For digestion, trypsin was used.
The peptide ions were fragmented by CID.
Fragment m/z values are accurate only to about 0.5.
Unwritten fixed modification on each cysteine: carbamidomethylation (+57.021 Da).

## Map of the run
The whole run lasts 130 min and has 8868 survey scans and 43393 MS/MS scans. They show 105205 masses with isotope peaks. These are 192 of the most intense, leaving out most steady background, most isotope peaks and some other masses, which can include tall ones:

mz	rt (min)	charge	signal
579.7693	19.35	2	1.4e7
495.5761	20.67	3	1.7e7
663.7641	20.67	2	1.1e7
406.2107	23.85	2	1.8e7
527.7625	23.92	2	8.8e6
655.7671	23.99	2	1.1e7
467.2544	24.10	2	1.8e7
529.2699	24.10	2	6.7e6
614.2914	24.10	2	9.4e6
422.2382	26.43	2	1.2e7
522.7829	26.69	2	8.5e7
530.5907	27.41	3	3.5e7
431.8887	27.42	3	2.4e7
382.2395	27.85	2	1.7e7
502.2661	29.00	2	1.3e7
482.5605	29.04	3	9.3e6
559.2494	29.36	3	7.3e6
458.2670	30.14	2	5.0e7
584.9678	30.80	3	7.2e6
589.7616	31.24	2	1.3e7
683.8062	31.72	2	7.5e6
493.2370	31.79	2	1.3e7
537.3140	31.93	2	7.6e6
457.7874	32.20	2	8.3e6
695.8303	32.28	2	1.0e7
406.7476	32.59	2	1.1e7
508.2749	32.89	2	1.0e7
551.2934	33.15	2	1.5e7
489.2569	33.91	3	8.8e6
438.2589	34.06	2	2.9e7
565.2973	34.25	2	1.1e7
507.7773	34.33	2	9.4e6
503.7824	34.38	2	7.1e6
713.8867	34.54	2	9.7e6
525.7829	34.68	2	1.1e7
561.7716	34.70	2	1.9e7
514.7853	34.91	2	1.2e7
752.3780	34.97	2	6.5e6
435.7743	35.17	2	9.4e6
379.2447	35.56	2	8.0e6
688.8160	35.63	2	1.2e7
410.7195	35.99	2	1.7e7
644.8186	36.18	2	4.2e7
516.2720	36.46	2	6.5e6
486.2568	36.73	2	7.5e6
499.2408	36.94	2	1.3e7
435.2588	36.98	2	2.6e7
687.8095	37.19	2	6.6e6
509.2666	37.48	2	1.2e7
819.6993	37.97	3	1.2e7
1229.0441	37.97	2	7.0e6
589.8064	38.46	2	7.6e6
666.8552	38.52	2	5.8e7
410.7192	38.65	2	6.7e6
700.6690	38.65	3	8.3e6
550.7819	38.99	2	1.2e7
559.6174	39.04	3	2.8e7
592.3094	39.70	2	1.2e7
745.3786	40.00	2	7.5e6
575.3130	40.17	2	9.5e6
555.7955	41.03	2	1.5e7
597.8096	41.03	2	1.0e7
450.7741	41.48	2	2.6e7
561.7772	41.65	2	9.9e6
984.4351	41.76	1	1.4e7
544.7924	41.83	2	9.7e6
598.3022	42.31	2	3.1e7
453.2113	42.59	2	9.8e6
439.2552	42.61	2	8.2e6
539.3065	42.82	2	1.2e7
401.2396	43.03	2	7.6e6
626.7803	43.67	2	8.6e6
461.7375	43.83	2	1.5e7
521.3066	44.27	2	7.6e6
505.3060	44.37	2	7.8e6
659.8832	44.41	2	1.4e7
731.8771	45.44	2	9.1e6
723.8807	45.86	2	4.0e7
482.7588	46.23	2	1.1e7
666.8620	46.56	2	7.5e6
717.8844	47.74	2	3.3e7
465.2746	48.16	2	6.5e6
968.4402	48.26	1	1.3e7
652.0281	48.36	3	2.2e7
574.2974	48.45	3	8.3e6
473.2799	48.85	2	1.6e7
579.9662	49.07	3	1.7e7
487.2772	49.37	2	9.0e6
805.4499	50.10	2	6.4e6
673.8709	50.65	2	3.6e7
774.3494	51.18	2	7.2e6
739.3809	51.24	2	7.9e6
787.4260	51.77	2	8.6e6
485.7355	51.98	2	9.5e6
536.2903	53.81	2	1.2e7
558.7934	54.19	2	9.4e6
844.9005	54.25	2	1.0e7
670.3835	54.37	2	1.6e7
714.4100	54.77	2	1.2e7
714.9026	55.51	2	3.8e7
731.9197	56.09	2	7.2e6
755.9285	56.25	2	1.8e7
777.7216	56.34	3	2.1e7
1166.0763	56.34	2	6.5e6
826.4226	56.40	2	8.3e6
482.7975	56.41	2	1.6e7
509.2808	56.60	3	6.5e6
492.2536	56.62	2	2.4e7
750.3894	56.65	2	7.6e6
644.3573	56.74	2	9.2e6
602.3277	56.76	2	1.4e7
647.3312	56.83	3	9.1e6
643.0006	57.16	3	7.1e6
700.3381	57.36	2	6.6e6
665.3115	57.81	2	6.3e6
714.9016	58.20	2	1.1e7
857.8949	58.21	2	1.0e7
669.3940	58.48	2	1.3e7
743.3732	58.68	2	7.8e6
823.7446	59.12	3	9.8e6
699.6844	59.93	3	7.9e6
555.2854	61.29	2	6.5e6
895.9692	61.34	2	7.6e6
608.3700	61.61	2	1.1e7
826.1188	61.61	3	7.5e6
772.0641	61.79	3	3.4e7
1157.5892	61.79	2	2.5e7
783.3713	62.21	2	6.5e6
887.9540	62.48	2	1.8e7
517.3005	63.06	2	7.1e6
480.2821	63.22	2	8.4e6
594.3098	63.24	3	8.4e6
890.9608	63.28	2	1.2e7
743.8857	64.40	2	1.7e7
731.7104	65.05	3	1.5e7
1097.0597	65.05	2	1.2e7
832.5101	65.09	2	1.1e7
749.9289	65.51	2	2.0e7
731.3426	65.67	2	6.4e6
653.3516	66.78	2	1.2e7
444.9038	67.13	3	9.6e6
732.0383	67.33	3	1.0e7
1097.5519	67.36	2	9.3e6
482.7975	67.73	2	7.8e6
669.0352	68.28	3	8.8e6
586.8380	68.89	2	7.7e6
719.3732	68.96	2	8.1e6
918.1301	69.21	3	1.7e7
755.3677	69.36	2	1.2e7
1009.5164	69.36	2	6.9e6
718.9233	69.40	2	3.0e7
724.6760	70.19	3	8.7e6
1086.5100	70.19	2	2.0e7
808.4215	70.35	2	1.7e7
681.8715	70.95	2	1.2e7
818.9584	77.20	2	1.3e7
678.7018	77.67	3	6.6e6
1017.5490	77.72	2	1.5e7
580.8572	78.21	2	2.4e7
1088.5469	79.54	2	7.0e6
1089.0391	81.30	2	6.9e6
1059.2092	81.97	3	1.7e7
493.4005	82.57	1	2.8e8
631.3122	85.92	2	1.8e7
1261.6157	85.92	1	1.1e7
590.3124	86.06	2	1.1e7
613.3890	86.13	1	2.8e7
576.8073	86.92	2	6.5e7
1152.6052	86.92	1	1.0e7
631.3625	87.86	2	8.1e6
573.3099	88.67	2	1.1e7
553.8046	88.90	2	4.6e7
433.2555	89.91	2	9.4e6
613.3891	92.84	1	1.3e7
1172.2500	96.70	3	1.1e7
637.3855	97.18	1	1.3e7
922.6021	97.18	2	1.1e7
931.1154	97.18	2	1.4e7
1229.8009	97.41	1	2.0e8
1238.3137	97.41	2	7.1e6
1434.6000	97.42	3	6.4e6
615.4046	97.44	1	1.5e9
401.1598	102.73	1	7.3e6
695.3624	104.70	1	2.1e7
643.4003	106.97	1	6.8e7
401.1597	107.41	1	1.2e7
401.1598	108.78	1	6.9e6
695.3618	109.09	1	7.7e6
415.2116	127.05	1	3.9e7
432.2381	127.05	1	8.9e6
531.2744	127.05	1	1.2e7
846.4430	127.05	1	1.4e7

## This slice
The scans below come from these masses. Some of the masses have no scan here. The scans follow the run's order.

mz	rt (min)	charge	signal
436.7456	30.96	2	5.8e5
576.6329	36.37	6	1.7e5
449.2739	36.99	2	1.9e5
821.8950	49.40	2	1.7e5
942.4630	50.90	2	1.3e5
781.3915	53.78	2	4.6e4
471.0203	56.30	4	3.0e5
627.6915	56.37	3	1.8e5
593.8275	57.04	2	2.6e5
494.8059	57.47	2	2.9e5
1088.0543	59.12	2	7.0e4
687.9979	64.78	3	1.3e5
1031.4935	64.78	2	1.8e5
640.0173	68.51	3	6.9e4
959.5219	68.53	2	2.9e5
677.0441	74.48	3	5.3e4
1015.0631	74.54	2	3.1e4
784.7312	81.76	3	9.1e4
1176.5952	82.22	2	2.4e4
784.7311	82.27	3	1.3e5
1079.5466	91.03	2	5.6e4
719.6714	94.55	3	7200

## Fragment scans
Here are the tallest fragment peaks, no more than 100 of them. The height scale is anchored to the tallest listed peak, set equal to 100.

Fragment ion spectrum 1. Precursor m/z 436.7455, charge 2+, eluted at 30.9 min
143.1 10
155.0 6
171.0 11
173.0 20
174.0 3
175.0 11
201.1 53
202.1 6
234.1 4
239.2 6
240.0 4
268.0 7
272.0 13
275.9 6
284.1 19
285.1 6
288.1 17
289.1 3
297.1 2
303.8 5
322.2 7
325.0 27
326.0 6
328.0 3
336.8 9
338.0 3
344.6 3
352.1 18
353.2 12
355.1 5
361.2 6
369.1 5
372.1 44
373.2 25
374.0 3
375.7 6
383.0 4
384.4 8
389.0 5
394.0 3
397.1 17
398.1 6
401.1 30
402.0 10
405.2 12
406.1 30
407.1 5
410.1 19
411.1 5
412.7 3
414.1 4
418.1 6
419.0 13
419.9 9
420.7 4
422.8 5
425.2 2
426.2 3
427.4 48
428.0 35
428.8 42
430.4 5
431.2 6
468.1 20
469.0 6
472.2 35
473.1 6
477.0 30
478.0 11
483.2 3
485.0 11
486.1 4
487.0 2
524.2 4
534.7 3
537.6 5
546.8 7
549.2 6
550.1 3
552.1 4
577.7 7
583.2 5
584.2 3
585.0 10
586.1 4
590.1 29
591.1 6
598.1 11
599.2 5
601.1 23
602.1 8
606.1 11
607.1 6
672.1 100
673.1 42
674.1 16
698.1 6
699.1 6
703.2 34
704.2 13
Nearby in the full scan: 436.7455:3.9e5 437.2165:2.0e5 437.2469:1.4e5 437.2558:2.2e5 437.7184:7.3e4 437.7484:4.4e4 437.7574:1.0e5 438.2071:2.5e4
Proposed sequence: AEAEALLR
Est. probability: 95%
Labelled peaks:
| m/z | ion |
|---|---|
| 175.0 | y1 |
| 288.1 | y2 |
| 472.2 | y4 |
| 601.1 | y5 |
| 672.1 | y6 |
| 336.8 | y6(2+) |
| 201.1 | b2 |
| 272.0 | b3 |
| 585.0 | b6 |
| 698.1 | b7 |
| 583.2 | y5-H2O |
| 173.0 | a2 |
| 401.1 | y3 or b4 |
| 427.4 | precursor-H2O(2+) |
| 473.1 | y4 isotope |
| 586.1 | b6 isotope |
| 602.1 | y5 isotope |
| 673.1 | y6 isotope |

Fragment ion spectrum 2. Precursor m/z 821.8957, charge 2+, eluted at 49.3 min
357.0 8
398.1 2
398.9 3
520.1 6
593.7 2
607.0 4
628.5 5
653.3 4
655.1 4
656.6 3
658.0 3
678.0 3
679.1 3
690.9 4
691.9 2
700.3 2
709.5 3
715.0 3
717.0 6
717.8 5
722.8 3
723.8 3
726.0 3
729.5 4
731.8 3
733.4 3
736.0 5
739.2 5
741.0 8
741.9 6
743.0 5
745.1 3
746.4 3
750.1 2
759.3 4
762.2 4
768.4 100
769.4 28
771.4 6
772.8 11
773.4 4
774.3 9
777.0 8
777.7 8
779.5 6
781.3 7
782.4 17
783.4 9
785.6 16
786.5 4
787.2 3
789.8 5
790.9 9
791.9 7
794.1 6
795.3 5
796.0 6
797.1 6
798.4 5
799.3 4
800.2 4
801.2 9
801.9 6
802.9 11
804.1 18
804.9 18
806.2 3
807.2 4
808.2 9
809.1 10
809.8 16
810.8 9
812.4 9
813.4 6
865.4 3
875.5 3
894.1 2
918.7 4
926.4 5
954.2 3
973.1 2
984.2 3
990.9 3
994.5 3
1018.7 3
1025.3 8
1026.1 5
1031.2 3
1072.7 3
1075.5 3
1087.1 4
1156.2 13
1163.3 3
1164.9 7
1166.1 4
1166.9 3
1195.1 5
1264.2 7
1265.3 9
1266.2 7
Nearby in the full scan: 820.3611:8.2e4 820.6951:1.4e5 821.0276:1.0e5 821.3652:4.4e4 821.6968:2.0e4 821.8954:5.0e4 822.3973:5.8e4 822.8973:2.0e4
Proposed sequence: not identified

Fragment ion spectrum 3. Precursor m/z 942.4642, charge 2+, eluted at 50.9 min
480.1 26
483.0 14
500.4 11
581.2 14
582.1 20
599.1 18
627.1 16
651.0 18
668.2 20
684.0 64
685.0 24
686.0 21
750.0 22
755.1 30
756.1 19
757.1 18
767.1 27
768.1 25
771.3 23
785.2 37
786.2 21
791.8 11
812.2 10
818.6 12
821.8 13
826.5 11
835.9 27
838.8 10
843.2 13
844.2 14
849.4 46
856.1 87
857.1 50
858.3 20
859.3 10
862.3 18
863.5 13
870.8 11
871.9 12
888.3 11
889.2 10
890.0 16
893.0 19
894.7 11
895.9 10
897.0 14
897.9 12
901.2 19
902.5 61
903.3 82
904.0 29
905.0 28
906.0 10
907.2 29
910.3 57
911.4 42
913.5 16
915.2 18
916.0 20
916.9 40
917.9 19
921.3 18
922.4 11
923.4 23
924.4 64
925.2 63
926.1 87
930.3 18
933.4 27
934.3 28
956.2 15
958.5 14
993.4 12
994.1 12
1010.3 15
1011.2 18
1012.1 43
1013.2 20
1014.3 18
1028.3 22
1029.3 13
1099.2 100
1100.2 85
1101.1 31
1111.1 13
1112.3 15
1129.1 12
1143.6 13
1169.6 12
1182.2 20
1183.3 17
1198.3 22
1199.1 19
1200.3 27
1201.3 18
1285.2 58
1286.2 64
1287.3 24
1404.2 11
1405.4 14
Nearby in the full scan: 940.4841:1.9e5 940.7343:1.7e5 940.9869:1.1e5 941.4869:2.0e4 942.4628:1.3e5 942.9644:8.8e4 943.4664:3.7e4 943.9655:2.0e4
Proposed sequence: VSGQNLSVSGVTAGFGEM(+15.99)K
Est. probability: 99%
Labelled peaks:
| m/z | ion |
|---|---|
| 480.1 | y4 |
| 627.1 | y5 |
| 684.0 | y6 |
| 755.1 | y7 |
| 856.1 | y8 |
| 1012.1 | y10 |
| 1099.2 | y11 |
| 1198.3 | y12 |
| 1285.2 | y13 |
| 849.4 | y17(2+) |
| 599.1 | b6 |
| 785.2 | b8 |
| 1028.3 | b11 |
| 1200.3 | b13 |
| 582.1 | b6-NH3 |
| 668.2 | b7-H2O |
| 767.1 | b8-H2O |
| 1010.3 | b11-H2O |
| 1011.2 | b11-NH3 |
| 1112.3 | b12-NH3 |
| 933.4 | precursor-H2O(2+) |
| 685.0 | y6 isotope |
| 756.1 | y7 isotope |
| 786.2 | b8 isotope |
| 857.1 | y8 isotope |
| 1013.2 | y10 isotope |
| 1029.3 | b11 isotope |
| 1100.2 | y11 isotope |
| 1199.1 | y12 isotope |
| 1201.3 | b13 isotope |

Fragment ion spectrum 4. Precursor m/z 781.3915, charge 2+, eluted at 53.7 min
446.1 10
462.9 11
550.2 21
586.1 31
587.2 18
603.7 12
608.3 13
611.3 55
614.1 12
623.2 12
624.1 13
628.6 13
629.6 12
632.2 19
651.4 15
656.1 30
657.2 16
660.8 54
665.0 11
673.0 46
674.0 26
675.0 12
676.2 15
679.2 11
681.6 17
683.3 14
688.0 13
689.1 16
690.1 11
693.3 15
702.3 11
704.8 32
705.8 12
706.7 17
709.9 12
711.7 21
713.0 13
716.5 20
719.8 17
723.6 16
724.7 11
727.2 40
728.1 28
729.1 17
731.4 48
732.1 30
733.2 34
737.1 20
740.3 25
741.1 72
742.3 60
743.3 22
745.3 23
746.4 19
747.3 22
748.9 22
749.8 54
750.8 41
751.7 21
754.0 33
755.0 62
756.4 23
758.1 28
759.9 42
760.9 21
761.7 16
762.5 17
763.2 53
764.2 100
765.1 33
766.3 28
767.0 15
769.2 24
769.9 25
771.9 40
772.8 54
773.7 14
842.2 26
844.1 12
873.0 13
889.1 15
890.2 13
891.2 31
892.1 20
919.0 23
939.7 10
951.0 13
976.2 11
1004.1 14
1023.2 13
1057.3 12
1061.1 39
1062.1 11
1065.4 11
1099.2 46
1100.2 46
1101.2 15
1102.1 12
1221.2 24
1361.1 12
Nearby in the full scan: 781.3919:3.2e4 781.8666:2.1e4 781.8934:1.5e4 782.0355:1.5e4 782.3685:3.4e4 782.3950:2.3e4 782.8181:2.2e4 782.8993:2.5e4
Proposed sequence: TVDFPESLSPDQVK
Est. probability: 25%
Labelled peaks:
| m/z | ion |
|---|---|
| 586.1 | y5 |
| 673.0 | y6 |
| 1099.2 | y10 |
| 550.2 | y10(2+) |
| 462.9 | b4 |
| 689.1 | b6 |
| 889.1 | b8 |
| 976.2 | b9 |
| 656.1 | y6-NH3 |
| 758.1 | b7-H2O |
| 657.2 | y6-NH3 isotope |
| 674.0 | y6 isotope |

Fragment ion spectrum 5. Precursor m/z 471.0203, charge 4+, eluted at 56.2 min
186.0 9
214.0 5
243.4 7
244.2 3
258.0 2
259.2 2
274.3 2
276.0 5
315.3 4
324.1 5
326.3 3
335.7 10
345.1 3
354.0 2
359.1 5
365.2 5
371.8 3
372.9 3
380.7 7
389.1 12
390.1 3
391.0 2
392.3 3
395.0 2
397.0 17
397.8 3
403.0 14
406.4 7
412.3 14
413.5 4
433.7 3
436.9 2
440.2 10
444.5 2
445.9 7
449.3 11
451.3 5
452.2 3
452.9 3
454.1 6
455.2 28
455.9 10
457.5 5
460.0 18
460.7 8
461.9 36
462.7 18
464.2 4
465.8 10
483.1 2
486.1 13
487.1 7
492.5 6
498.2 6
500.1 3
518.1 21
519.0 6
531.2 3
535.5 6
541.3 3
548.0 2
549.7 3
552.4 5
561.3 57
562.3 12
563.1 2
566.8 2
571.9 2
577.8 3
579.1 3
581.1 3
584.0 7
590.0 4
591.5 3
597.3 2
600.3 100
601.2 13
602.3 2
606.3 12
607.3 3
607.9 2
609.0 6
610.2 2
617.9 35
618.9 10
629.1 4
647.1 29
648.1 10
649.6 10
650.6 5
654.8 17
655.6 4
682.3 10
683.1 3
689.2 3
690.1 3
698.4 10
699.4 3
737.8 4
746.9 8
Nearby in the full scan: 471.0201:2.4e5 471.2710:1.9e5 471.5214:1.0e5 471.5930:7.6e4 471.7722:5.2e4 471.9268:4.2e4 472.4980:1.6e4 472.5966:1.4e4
Proposed sequence: IKEDPSLKPILEEIEK
Est. probability: 99%
Labelled peaks:
| m/z | ion |
|---|---|
| 276.0 | y2 |
| 389.1 | y3 |
| 518.1 | y4 |
| 647.1 | y5 |
| 606.3 | y10(2+) |
| 649.6 | y11(2+) |
| 698.4 | y12(2+) |
| 186.0 | b3(2+) |
| 486.1 | b4 |
| 335.7 | b6(2+) |
| 561.3 | b10(2+) |
| 617.9 | b11(2+) |
| 412.3 | b11(3+) |
| 682.3 | b12(2+) |
| 390.1 | y3 isotope |
| 519.0 | y4 isotope |
| 648.1 | y5 isotope |

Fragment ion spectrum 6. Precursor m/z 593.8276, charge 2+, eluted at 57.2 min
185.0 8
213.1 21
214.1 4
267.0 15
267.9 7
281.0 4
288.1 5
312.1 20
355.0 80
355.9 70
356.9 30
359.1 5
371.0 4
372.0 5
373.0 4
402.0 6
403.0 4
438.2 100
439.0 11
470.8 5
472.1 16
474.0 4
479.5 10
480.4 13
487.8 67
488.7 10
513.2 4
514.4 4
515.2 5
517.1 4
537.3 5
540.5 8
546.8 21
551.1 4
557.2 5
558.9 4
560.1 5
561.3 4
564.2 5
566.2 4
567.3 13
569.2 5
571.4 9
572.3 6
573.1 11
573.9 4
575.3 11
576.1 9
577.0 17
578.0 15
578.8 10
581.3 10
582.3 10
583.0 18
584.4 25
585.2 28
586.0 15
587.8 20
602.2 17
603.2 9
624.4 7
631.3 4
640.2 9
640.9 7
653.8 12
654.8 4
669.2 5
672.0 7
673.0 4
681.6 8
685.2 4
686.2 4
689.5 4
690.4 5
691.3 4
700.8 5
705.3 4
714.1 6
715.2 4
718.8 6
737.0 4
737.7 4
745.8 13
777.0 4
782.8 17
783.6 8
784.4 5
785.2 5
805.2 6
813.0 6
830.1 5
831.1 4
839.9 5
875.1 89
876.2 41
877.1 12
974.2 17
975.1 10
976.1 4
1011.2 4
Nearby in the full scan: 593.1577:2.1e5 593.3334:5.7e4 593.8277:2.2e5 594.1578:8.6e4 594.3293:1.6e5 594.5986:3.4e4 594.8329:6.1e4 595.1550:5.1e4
Proposed sequence: DIQDISLNLR
Est. probability: 55%
Labelled peaks:
| m/z | ion |
|---|---|
| 288.1 | y2 |
| 402.0 | y3 |
| 515.2 | y4 |
| 602.2 | y5 |
| 472.1 | b4 |
| 567.3 | b5-H2O |

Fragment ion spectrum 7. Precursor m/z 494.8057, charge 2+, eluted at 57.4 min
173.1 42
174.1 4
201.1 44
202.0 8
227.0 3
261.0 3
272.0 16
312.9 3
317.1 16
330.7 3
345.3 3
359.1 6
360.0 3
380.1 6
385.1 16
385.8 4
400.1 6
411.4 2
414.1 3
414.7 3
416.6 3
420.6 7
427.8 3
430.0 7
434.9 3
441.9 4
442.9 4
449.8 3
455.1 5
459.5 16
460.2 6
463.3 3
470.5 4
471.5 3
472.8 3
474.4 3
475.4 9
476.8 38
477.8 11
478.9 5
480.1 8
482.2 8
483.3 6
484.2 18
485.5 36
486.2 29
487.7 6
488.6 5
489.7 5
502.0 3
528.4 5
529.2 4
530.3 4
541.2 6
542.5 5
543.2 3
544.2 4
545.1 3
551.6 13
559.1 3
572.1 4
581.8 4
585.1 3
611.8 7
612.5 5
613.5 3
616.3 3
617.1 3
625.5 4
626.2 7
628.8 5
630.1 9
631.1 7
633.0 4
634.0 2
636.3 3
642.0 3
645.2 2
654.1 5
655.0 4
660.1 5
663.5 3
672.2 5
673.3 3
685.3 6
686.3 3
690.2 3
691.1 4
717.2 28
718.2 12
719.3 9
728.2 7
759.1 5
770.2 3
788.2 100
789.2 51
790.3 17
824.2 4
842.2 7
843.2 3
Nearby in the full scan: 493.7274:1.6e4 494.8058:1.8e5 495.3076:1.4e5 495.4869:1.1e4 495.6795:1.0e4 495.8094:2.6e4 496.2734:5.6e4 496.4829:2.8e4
Proposed sequence: SLASTVLGLK
Est. probability: 99%
Labelled peaks:
| m/z | ion |
|---|---|
| 317.1 | y3 |
| 430.0 | y4 |
| 630.1 | y6 |
| 717.2 | y7 |
| 788.2 | y8 |
| 201.1 | b2 |
| 272.0 | b3 |
| 559.1 | b6 |
| 672.2 | b7 |
| 842.2 | b9 |
| 173.1 | a2 |
| 485.5 | precursor-H2O(2+) |
| 673.3 | b7 isotope |
| 718.2 | y7 isotope |
| 789.2 | y8 isotope |
| 843.2 | b9 isotope |

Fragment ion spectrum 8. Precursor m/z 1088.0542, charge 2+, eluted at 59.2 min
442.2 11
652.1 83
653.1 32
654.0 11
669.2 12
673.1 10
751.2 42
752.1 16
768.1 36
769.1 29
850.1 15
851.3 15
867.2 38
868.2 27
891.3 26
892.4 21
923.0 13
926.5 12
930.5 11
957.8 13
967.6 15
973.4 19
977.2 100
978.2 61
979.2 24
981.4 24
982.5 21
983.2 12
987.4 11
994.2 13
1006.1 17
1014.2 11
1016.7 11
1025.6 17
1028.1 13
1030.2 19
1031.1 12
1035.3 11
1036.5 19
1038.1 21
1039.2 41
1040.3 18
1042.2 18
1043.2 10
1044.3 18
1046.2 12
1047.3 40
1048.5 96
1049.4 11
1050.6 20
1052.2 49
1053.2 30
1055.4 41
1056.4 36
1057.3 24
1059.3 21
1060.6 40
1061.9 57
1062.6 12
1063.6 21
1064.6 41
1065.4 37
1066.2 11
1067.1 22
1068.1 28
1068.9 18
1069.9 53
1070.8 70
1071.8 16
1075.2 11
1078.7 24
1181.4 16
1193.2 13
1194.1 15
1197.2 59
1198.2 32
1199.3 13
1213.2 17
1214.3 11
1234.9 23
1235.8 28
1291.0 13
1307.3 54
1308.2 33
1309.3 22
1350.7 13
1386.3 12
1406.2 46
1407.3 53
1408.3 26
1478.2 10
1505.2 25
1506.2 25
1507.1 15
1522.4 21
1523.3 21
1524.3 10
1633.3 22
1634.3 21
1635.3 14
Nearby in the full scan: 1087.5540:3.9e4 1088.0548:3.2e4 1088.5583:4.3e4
Proposed sequence: LVNDVGAVVNTDP(+15.99)DVNNYLK
Est. probability: 55%
Labelled peaks:
| m/z | ion |
|---|---|
| 1194.1 | y10 |
| 1407.3 | y12 |
| 669.2 | b7 |
| 768.1 | b8 |
| 867.2 | b9 |
| 1197.2 | b12 |
| 1075.2 | y9-H2O |
| 652.1 | b7-NH3 |
| 751.2 | b8-NH3 |
| 850.1 | b9-NH3 |
| 1078.7 | precursor-H2O(2+) |
| 653.1 | b7-NH3 isotope |
| 752.1 | b8-NH3 isotope |
| 868.2 | b9 isotope |
| 1198.2 | b12 isotope |

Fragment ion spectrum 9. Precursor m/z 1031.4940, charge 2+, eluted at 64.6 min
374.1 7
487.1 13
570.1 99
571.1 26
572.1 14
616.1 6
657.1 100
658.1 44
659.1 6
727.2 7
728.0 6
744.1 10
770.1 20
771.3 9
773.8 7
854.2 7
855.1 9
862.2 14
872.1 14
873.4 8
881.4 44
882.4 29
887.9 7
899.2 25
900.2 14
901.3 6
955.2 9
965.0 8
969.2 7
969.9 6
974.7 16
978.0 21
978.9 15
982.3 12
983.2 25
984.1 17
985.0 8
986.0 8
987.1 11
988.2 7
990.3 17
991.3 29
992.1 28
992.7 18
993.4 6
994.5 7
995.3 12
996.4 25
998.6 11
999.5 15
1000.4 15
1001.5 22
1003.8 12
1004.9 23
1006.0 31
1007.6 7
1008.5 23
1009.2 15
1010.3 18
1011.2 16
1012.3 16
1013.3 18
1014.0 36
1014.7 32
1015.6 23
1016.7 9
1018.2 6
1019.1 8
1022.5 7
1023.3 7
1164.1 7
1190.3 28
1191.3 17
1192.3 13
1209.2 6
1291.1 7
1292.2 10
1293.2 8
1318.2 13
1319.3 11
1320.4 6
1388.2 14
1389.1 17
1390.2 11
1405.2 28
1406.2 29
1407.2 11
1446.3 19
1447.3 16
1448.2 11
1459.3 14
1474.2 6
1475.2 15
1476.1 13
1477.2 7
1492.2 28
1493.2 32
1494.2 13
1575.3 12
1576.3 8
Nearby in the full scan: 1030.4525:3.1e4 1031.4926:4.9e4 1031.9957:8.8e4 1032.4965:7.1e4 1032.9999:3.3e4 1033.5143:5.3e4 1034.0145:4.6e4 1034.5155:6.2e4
Proposed sequence: NWWEGAQYQELSPVQAR
Est. probability: 99%
Labelled peaks:
| m/z | ion |
|---|---|
| 374.1 | y3 |
| 570.1 | y5 |
| 657.1 | y6 |
| 770.1 | y7 |
| 899.2 | y8 |
| 1190.3 | y10 |
| 1446.3 | y13 |
| 881.4 | y15(2+) |
| 487.1 | b3 |
| 616.1 | b4 |
| 744.1 | b6 |
| 872.1 | b7 |
| 1292.2 | b10 |
| 1405.2 | b11 |
| 1492.2 | b12 |
| 1009.2 | y9-H2O |
| 1010.3 | y9-NH3 |
| 727.2 | b6-NH3 |
| 854.2 | b7-H2O |
| 855.1 | b7-NH3 |
| 1018.2 | b8-NH3 |
| 1474.2 | b12-H2O |
| 571.1 | y5 isotope |
| 658.1 | y6 isotope |
| 771.3 | y7 isotope |
| 900.2 | y8 isotope |
| 1191.3 | y10 isotope |
| 1293.2 | b10 isotope |
| 1406.2 | b11 isotope |
| 1447.3 | y13 isotope |
| 1493.2 | b12 isotope |

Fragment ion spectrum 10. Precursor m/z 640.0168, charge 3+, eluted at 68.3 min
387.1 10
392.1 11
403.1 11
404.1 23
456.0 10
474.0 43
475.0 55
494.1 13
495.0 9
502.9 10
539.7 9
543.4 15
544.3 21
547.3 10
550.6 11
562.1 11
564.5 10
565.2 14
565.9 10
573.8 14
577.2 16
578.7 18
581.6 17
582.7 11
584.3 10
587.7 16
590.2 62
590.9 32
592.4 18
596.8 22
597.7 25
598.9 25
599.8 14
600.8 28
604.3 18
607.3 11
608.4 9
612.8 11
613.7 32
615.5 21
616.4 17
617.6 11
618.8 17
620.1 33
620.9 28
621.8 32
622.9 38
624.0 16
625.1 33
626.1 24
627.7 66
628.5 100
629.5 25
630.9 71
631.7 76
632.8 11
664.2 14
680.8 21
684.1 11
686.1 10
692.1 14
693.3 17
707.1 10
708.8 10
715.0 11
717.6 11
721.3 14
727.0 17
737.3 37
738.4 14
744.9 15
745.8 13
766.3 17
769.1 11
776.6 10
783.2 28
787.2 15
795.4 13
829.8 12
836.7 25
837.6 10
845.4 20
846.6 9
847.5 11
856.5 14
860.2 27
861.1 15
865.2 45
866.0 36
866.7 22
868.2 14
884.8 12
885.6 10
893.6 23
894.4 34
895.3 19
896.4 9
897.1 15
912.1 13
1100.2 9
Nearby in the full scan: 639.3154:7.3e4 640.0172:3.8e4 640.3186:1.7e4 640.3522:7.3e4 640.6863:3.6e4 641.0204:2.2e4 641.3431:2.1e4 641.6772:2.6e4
Proposed sequence: VETGVLKPGM(+15.99)VVTFGPTGL
Est. probability: 10%
Lower-ranked matches: VETGVIKPGM(+15.99)VVTFGPTGL (confidence 10%); VETGVLKP(+15.99)GMVVTFGPTGL (confidence 5%)
Labelled peaks for the first candidate:
| m/z | ion |
|---|---|
| 564.5 | b11(2+) |
| 613.7 | b12(2+) |
| 894.4 | b18(2+) |
| 387.1 | b4 or y4 |

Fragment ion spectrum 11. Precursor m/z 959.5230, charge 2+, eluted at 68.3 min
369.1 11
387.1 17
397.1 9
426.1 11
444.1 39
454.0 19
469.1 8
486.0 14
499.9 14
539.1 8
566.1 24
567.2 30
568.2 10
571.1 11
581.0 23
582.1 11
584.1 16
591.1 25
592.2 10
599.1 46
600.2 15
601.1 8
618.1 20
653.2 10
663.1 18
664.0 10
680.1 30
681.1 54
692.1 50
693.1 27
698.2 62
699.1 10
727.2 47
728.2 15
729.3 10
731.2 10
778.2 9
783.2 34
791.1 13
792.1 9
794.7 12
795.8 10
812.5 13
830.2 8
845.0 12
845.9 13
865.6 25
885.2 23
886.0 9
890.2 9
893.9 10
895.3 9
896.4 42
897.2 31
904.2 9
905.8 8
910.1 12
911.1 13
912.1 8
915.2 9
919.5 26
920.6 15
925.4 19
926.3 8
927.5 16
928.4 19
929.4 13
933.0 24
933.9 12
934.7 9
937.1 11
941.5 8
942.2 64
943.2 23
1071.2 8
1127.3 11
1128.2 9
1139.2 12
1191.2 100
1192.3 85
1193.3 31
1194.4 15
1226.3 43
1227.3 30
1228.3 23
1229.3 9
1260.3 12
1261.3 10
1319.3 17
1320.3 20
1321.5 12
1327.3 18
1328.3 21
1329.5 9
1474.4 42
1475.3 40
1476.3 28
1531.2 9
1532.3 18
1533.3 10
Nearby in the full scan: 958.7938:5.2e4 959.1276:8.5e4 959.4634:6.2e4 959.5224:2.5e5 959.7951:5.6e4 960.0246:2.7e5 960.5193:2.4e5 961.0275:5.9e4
Proposed sequence: VETGVLKPGM(+15.99)VVTFGPTGL
Est. probability: 40%
Lower-ranked matches: VETGVIKPGM(+15.99)VVTFGPTGL (confidence 40%); VETGVLKP(+15.99)GMVVTFGPTGL (confidence 15%)
Labelled peaks for the first candidate:
| m/z | ion |
|---|---|
| 444.1 | y5 |
| 591.1 | y6 |
| 692.1 | y7 |
| 791.1 | y8 |
| 890.2 | y9 |
| 1191.2 | y12 |
| 486.0 | b5 |
| 599.1 | b6 |
| 727.2 | b7 |
| 1127.3 | b11 |
| 1226.3 | b12 |
| 1474.4 | b14 |
| 426.1 | y5-H2O |
| 571.1 | a6 |
| 369.1 | b4-H2O or y4-H2O |
| 387.1 | y4 or b4 |
| 592.2 | y6 isotope |
| 600.2 | b6 isotope |
| 693.1 | y7 isotope |
| 728.2 | b7 isotope |
| 1128.2 | b11 isotope |
| 1192.3 | y12 isotope |
| 1227.3 | b12 isotope |
| 1475.3 | b14 isotope |

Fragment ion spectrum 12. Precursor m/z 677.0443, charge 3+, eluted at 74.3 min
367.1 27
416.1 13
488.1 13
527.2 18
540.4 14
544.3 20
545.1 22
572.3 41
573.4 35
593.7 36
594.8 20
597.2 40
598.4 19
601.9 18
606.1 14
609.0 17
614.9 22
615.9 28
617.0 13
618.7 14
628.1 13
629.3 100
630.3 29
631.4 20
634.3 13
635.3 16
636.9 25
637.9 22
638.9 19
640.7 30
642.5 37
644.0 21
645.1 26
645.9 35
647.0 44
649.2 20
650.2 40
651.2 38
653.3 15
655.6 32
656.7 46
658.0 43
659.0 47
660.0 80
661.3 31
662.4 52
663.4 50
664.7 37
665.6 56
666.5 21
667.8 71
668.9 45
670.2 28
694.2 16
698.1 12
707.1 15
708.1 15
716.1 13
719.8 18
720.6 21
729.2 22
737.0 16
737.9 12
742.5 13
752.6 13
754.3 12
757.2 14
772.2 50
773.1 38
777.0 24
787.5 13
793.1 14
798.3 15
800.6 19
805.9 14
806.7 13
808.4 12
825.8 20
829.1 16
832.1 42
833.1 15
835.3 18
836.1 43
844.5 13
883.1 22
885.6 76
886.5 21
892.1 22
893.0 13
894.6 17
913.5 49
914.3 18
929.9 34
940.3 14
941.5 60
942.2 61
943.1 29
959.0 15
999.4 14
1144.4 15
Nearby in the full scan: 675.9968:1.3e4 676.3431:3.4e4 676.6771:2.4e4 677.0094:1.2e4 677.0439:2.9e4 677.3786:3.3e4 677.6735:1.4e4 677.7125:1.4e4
Proposed sequence: AVLNPM(+15.99)AAVFGGIVGQEVIK
Est. probability: 98%
Labelled peaks:
| m/z | ion |
|---|---|
| 488.1 | y4 |
| 772.2 | y7 |
| 999.4 | y10 |
| 659.0 | y13(2+) |
| 929.9 | y18(2+) |
| 544.3 | b11(2+) |
| 1144.4 | b12 |
| 629.3 | b13(2+) |
| 836.1 | b17(2+) |
| 942.2 | b19(2+) |
| 885.6 | b18(2+) or y8 |

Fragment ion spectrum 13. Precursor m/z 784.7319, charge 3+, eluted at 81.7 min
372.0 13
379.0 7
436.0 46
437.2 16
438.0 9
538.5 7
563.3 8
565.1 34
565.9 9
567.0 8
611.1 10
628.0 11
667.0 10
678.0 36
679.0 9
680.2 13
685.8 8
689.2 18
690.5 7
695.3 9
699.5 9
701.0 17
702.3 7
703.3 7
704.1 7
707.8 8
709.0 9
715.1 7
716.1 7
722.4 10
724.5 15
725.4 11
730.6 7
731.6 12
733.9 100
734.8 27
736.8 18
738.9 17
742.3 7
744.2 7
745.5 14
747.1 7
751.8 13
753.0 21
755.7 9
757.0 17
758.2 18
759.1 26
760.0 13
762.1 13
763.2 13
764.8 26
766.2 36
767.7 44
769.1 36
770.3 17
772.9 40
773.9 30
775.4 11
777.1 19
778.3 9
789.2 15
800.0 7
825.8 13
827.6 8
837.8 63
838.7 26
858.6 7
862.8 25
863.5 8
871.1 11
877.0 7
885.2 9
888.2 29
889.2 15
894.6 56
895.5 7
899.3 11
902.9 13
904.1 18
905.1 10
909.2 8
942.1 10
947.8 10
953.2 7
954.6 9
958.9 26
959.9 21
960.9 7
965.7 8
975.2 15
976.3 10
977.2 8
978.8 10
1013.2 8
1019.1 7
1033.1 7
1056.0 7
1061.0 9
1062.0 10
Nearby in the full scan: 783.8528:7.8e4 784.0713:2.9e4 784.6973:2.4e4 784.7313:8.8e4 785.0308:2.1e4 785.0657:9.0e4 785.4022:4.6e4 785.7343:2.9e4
Proposed sequence: VSQELAYLASDADLVVLEGM(+15.99)GR
Est. probability: 90%
Labelled peaks:
| m/z | ion |
|---|---|
| 379.0 | y3 |
| 436.0 | y4 |
| 565.1 | y5 |
| 678.0 | y6 |
| 777.1 | y7 |
| 689.2 | y13(2+) |
| 862.8 | y16(2+) |
| 628.0 | b6 |
| 738.9 | b14(2+) |
| 837.8 | b16(2+) |
| 894.6 | b17(2+) |
| 958.9 | b18(2+) |
| 1061.0 | b20(2+) |
| 759.1 | y7-H2O |
| 611.1 | b6-NH3 |
| 437.2 | y4 isotope |
| 565.9 | y5 isotope |
| 679.0 | y6 isotope |
| 760.0 | y7-H2O isotope |
| 778.3 | y7 isotope |

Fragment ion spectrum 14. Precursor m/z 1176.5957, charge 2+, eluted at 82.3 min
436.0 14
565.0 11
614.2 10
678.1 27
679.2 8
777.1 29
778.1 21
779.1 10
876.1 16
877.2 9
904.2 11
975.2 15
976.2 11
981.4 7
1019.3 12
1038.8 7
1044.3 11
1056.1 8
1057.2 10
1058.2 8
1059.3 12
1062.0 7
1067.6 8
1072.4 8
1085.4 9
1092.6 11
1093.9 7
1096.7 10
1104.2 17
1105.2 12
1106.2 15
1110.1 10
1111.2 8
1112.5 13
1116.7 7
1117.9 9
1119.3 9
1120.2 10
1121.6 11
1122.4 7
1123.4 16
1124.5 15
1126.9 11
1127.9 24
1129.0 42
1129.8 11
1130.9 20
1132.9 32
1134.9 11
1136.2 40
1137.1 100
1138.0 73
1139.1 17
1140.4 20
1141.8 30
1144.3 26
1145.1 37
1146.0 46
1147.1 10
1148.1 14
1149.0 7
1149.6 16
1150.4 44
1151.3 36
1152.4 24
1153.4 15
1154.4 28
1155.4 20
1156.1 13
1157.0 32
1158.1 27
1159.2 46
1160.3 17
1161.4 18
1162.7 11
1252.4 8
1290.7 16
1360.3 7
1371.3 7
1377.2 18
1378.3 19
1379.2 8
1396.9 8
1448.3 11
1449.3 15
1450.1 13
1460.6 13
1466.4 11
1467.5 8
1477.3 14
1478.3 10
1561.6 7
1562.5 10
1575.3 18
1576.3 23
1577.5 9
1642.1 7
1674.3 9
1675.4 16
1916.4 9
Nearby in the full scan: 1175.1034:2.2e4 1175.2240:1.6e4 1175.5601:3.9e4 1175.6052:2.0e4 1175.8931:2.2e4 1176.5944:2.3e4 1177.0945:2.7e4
Same neutral mass as scan 13, in a different charge state. Recurring here: scan 13's y4, y5, y6 and y7.
Proposed sequence: VSQELAYLASDADLVVLEGM(+15.99)GR
Est. probability: 98%
Labelled peaks:
| m/z | ion |
|---|---|
| 436.0 | y4 |
| 565.0 | y5 |
| 678.1 | y6 |
| 777.1 | y7 |
| 876.1 | y8 |
| 1104.2 | y10 |
| 1561.6 | y15 |
| 1019.3 | y19(2+) |
| 1126.9 | y21(2+) |
| 904.2 | b8 |
| 975.2 | b9 |
| 1360.3 | y13-NH3 |
| 1044.3 | b10-H2O |
| 1159.2 | b11-H2O |
| 679.2 | y6 isotope |
| 877.2 | y8 isotope |
| 976.2 | b9 isotope |
| 1105.2 | y10 isotope |
| 1160.3 | b11-H2O isotope |

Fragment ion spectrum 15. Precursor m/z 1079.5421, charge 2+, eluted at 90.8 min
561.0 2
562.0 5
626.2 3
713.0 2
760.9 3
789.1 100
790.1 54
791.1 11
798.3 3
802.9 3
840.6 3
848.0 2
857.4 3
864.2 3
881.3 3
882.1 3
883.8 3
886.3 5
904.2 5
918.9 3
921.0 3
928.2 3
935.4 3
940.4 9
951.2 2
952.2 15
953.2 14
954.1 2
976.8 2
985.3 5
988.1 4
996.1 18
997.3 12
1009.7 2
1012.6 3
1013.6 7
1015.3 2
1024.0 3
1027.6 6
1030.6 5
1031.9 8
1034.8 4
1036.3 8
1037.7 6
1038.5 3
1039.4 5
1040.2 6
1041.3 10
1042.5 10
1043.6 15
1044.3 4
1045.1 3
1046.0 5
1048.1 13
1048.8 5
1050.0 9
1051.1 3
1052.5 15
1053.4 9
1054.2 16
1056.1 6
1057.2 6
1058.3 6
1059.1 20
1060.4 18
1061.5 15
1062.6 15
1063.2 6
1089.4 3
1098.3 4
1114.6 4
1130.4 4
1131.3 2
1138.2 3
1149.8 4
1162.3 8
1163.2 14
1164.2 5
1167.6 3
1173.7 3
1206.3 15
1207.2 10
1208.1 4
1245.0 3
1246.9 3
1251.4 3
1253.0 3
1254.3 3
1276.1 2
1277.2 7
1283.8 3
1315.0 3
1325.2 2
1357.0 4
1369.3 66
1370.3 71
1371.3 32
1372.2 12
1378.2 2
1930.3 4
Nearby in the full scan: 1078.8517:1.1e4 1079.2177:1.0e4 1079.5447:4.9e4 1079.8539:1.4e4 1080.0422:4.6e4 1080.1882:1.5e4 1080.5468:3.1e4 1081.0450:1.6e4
Proposed sequence: unassigned

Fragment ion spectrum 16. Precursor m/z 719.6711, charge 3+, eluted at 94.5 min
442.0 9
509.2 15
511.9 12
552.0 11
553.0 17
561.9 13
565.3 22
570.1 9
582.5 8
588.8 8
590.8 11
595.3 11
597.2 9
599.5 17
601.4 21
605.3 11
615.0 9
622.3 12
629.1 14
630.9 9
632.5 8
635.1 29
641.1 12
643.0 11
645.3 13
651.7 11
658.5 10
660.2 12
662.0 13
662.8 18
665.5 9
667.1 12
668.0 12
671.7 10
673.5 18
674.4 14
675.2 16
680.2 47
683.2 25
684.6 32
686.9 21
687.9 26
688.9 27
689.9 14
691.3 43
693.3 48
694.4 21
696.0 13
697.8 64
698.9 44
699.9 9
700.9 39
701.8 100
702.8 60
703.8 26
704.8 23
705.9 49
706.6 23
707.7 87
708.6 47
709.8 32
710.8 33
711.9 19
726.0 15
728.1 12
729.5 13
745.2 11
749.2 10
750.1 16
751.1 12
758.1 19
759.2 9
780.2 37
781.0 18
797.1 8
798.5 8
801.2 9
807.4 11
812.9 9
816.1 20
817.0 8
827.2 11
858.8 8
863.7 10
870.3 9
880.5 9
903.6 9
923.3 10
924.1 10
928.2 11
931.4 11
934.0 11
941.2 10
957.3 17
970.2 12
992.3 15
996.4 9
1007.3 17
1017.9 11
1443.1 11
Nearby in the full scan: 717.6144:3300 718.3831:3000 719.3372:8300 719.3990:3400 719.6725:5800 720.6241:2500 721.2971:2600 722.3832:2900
Proposed sequence: unknown

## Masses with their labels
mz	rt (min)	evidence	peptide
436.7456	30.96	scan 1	AEAEALLR
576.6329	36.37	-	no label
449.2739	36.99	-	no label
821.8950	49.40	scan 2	no label
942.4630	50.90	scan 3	VSGQNLSVSGVTAGFGEM(+15.99)K
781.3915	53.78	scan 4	TVDFPESLSPDQVK (only a guess)
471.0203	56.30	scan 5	IKEDPSLKPILEEIEK
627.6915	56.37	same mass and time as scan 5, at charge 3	IKEDPSLKPILEEIEK
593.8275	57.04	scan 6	DIQDISLNLR (uncertain)
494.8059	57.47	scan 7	SLASTVLGLK
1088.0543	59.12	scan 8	LVNDVGAVVNTDP(+15.99)DVNNYLK (uncertain)
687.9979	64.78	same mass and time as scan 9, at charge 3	NWWEGAQYQELSPVQAR
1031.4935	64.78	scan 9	NWWEGAQYQELSPVQAR
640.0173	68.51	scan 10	VETGVLKPGM(+15.99)VVTFGPTGL (only a guess)
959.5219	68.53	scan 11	VETGVLKPGM(+15.99)VVTFGPTGL (site uncertain)
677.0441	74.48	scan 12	AVLNPM(+15.99)AAVFGGIVGQEVIK
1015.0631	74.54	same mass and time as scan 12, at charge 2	AVLNPM(+15.99)AAVFGGIVGQEVIK
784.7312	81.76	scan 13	VSQELAYLASDADLVVLEGM(+15.99)GR
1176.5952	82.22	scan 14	VSQELAYLASDADLVVLEGM(+15.99)GR
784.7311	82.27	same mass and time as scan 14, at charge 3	VSQELAYLASDADLVVLEGM(+15.99)GR
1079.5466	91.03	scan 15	no label
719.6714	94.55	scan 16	no label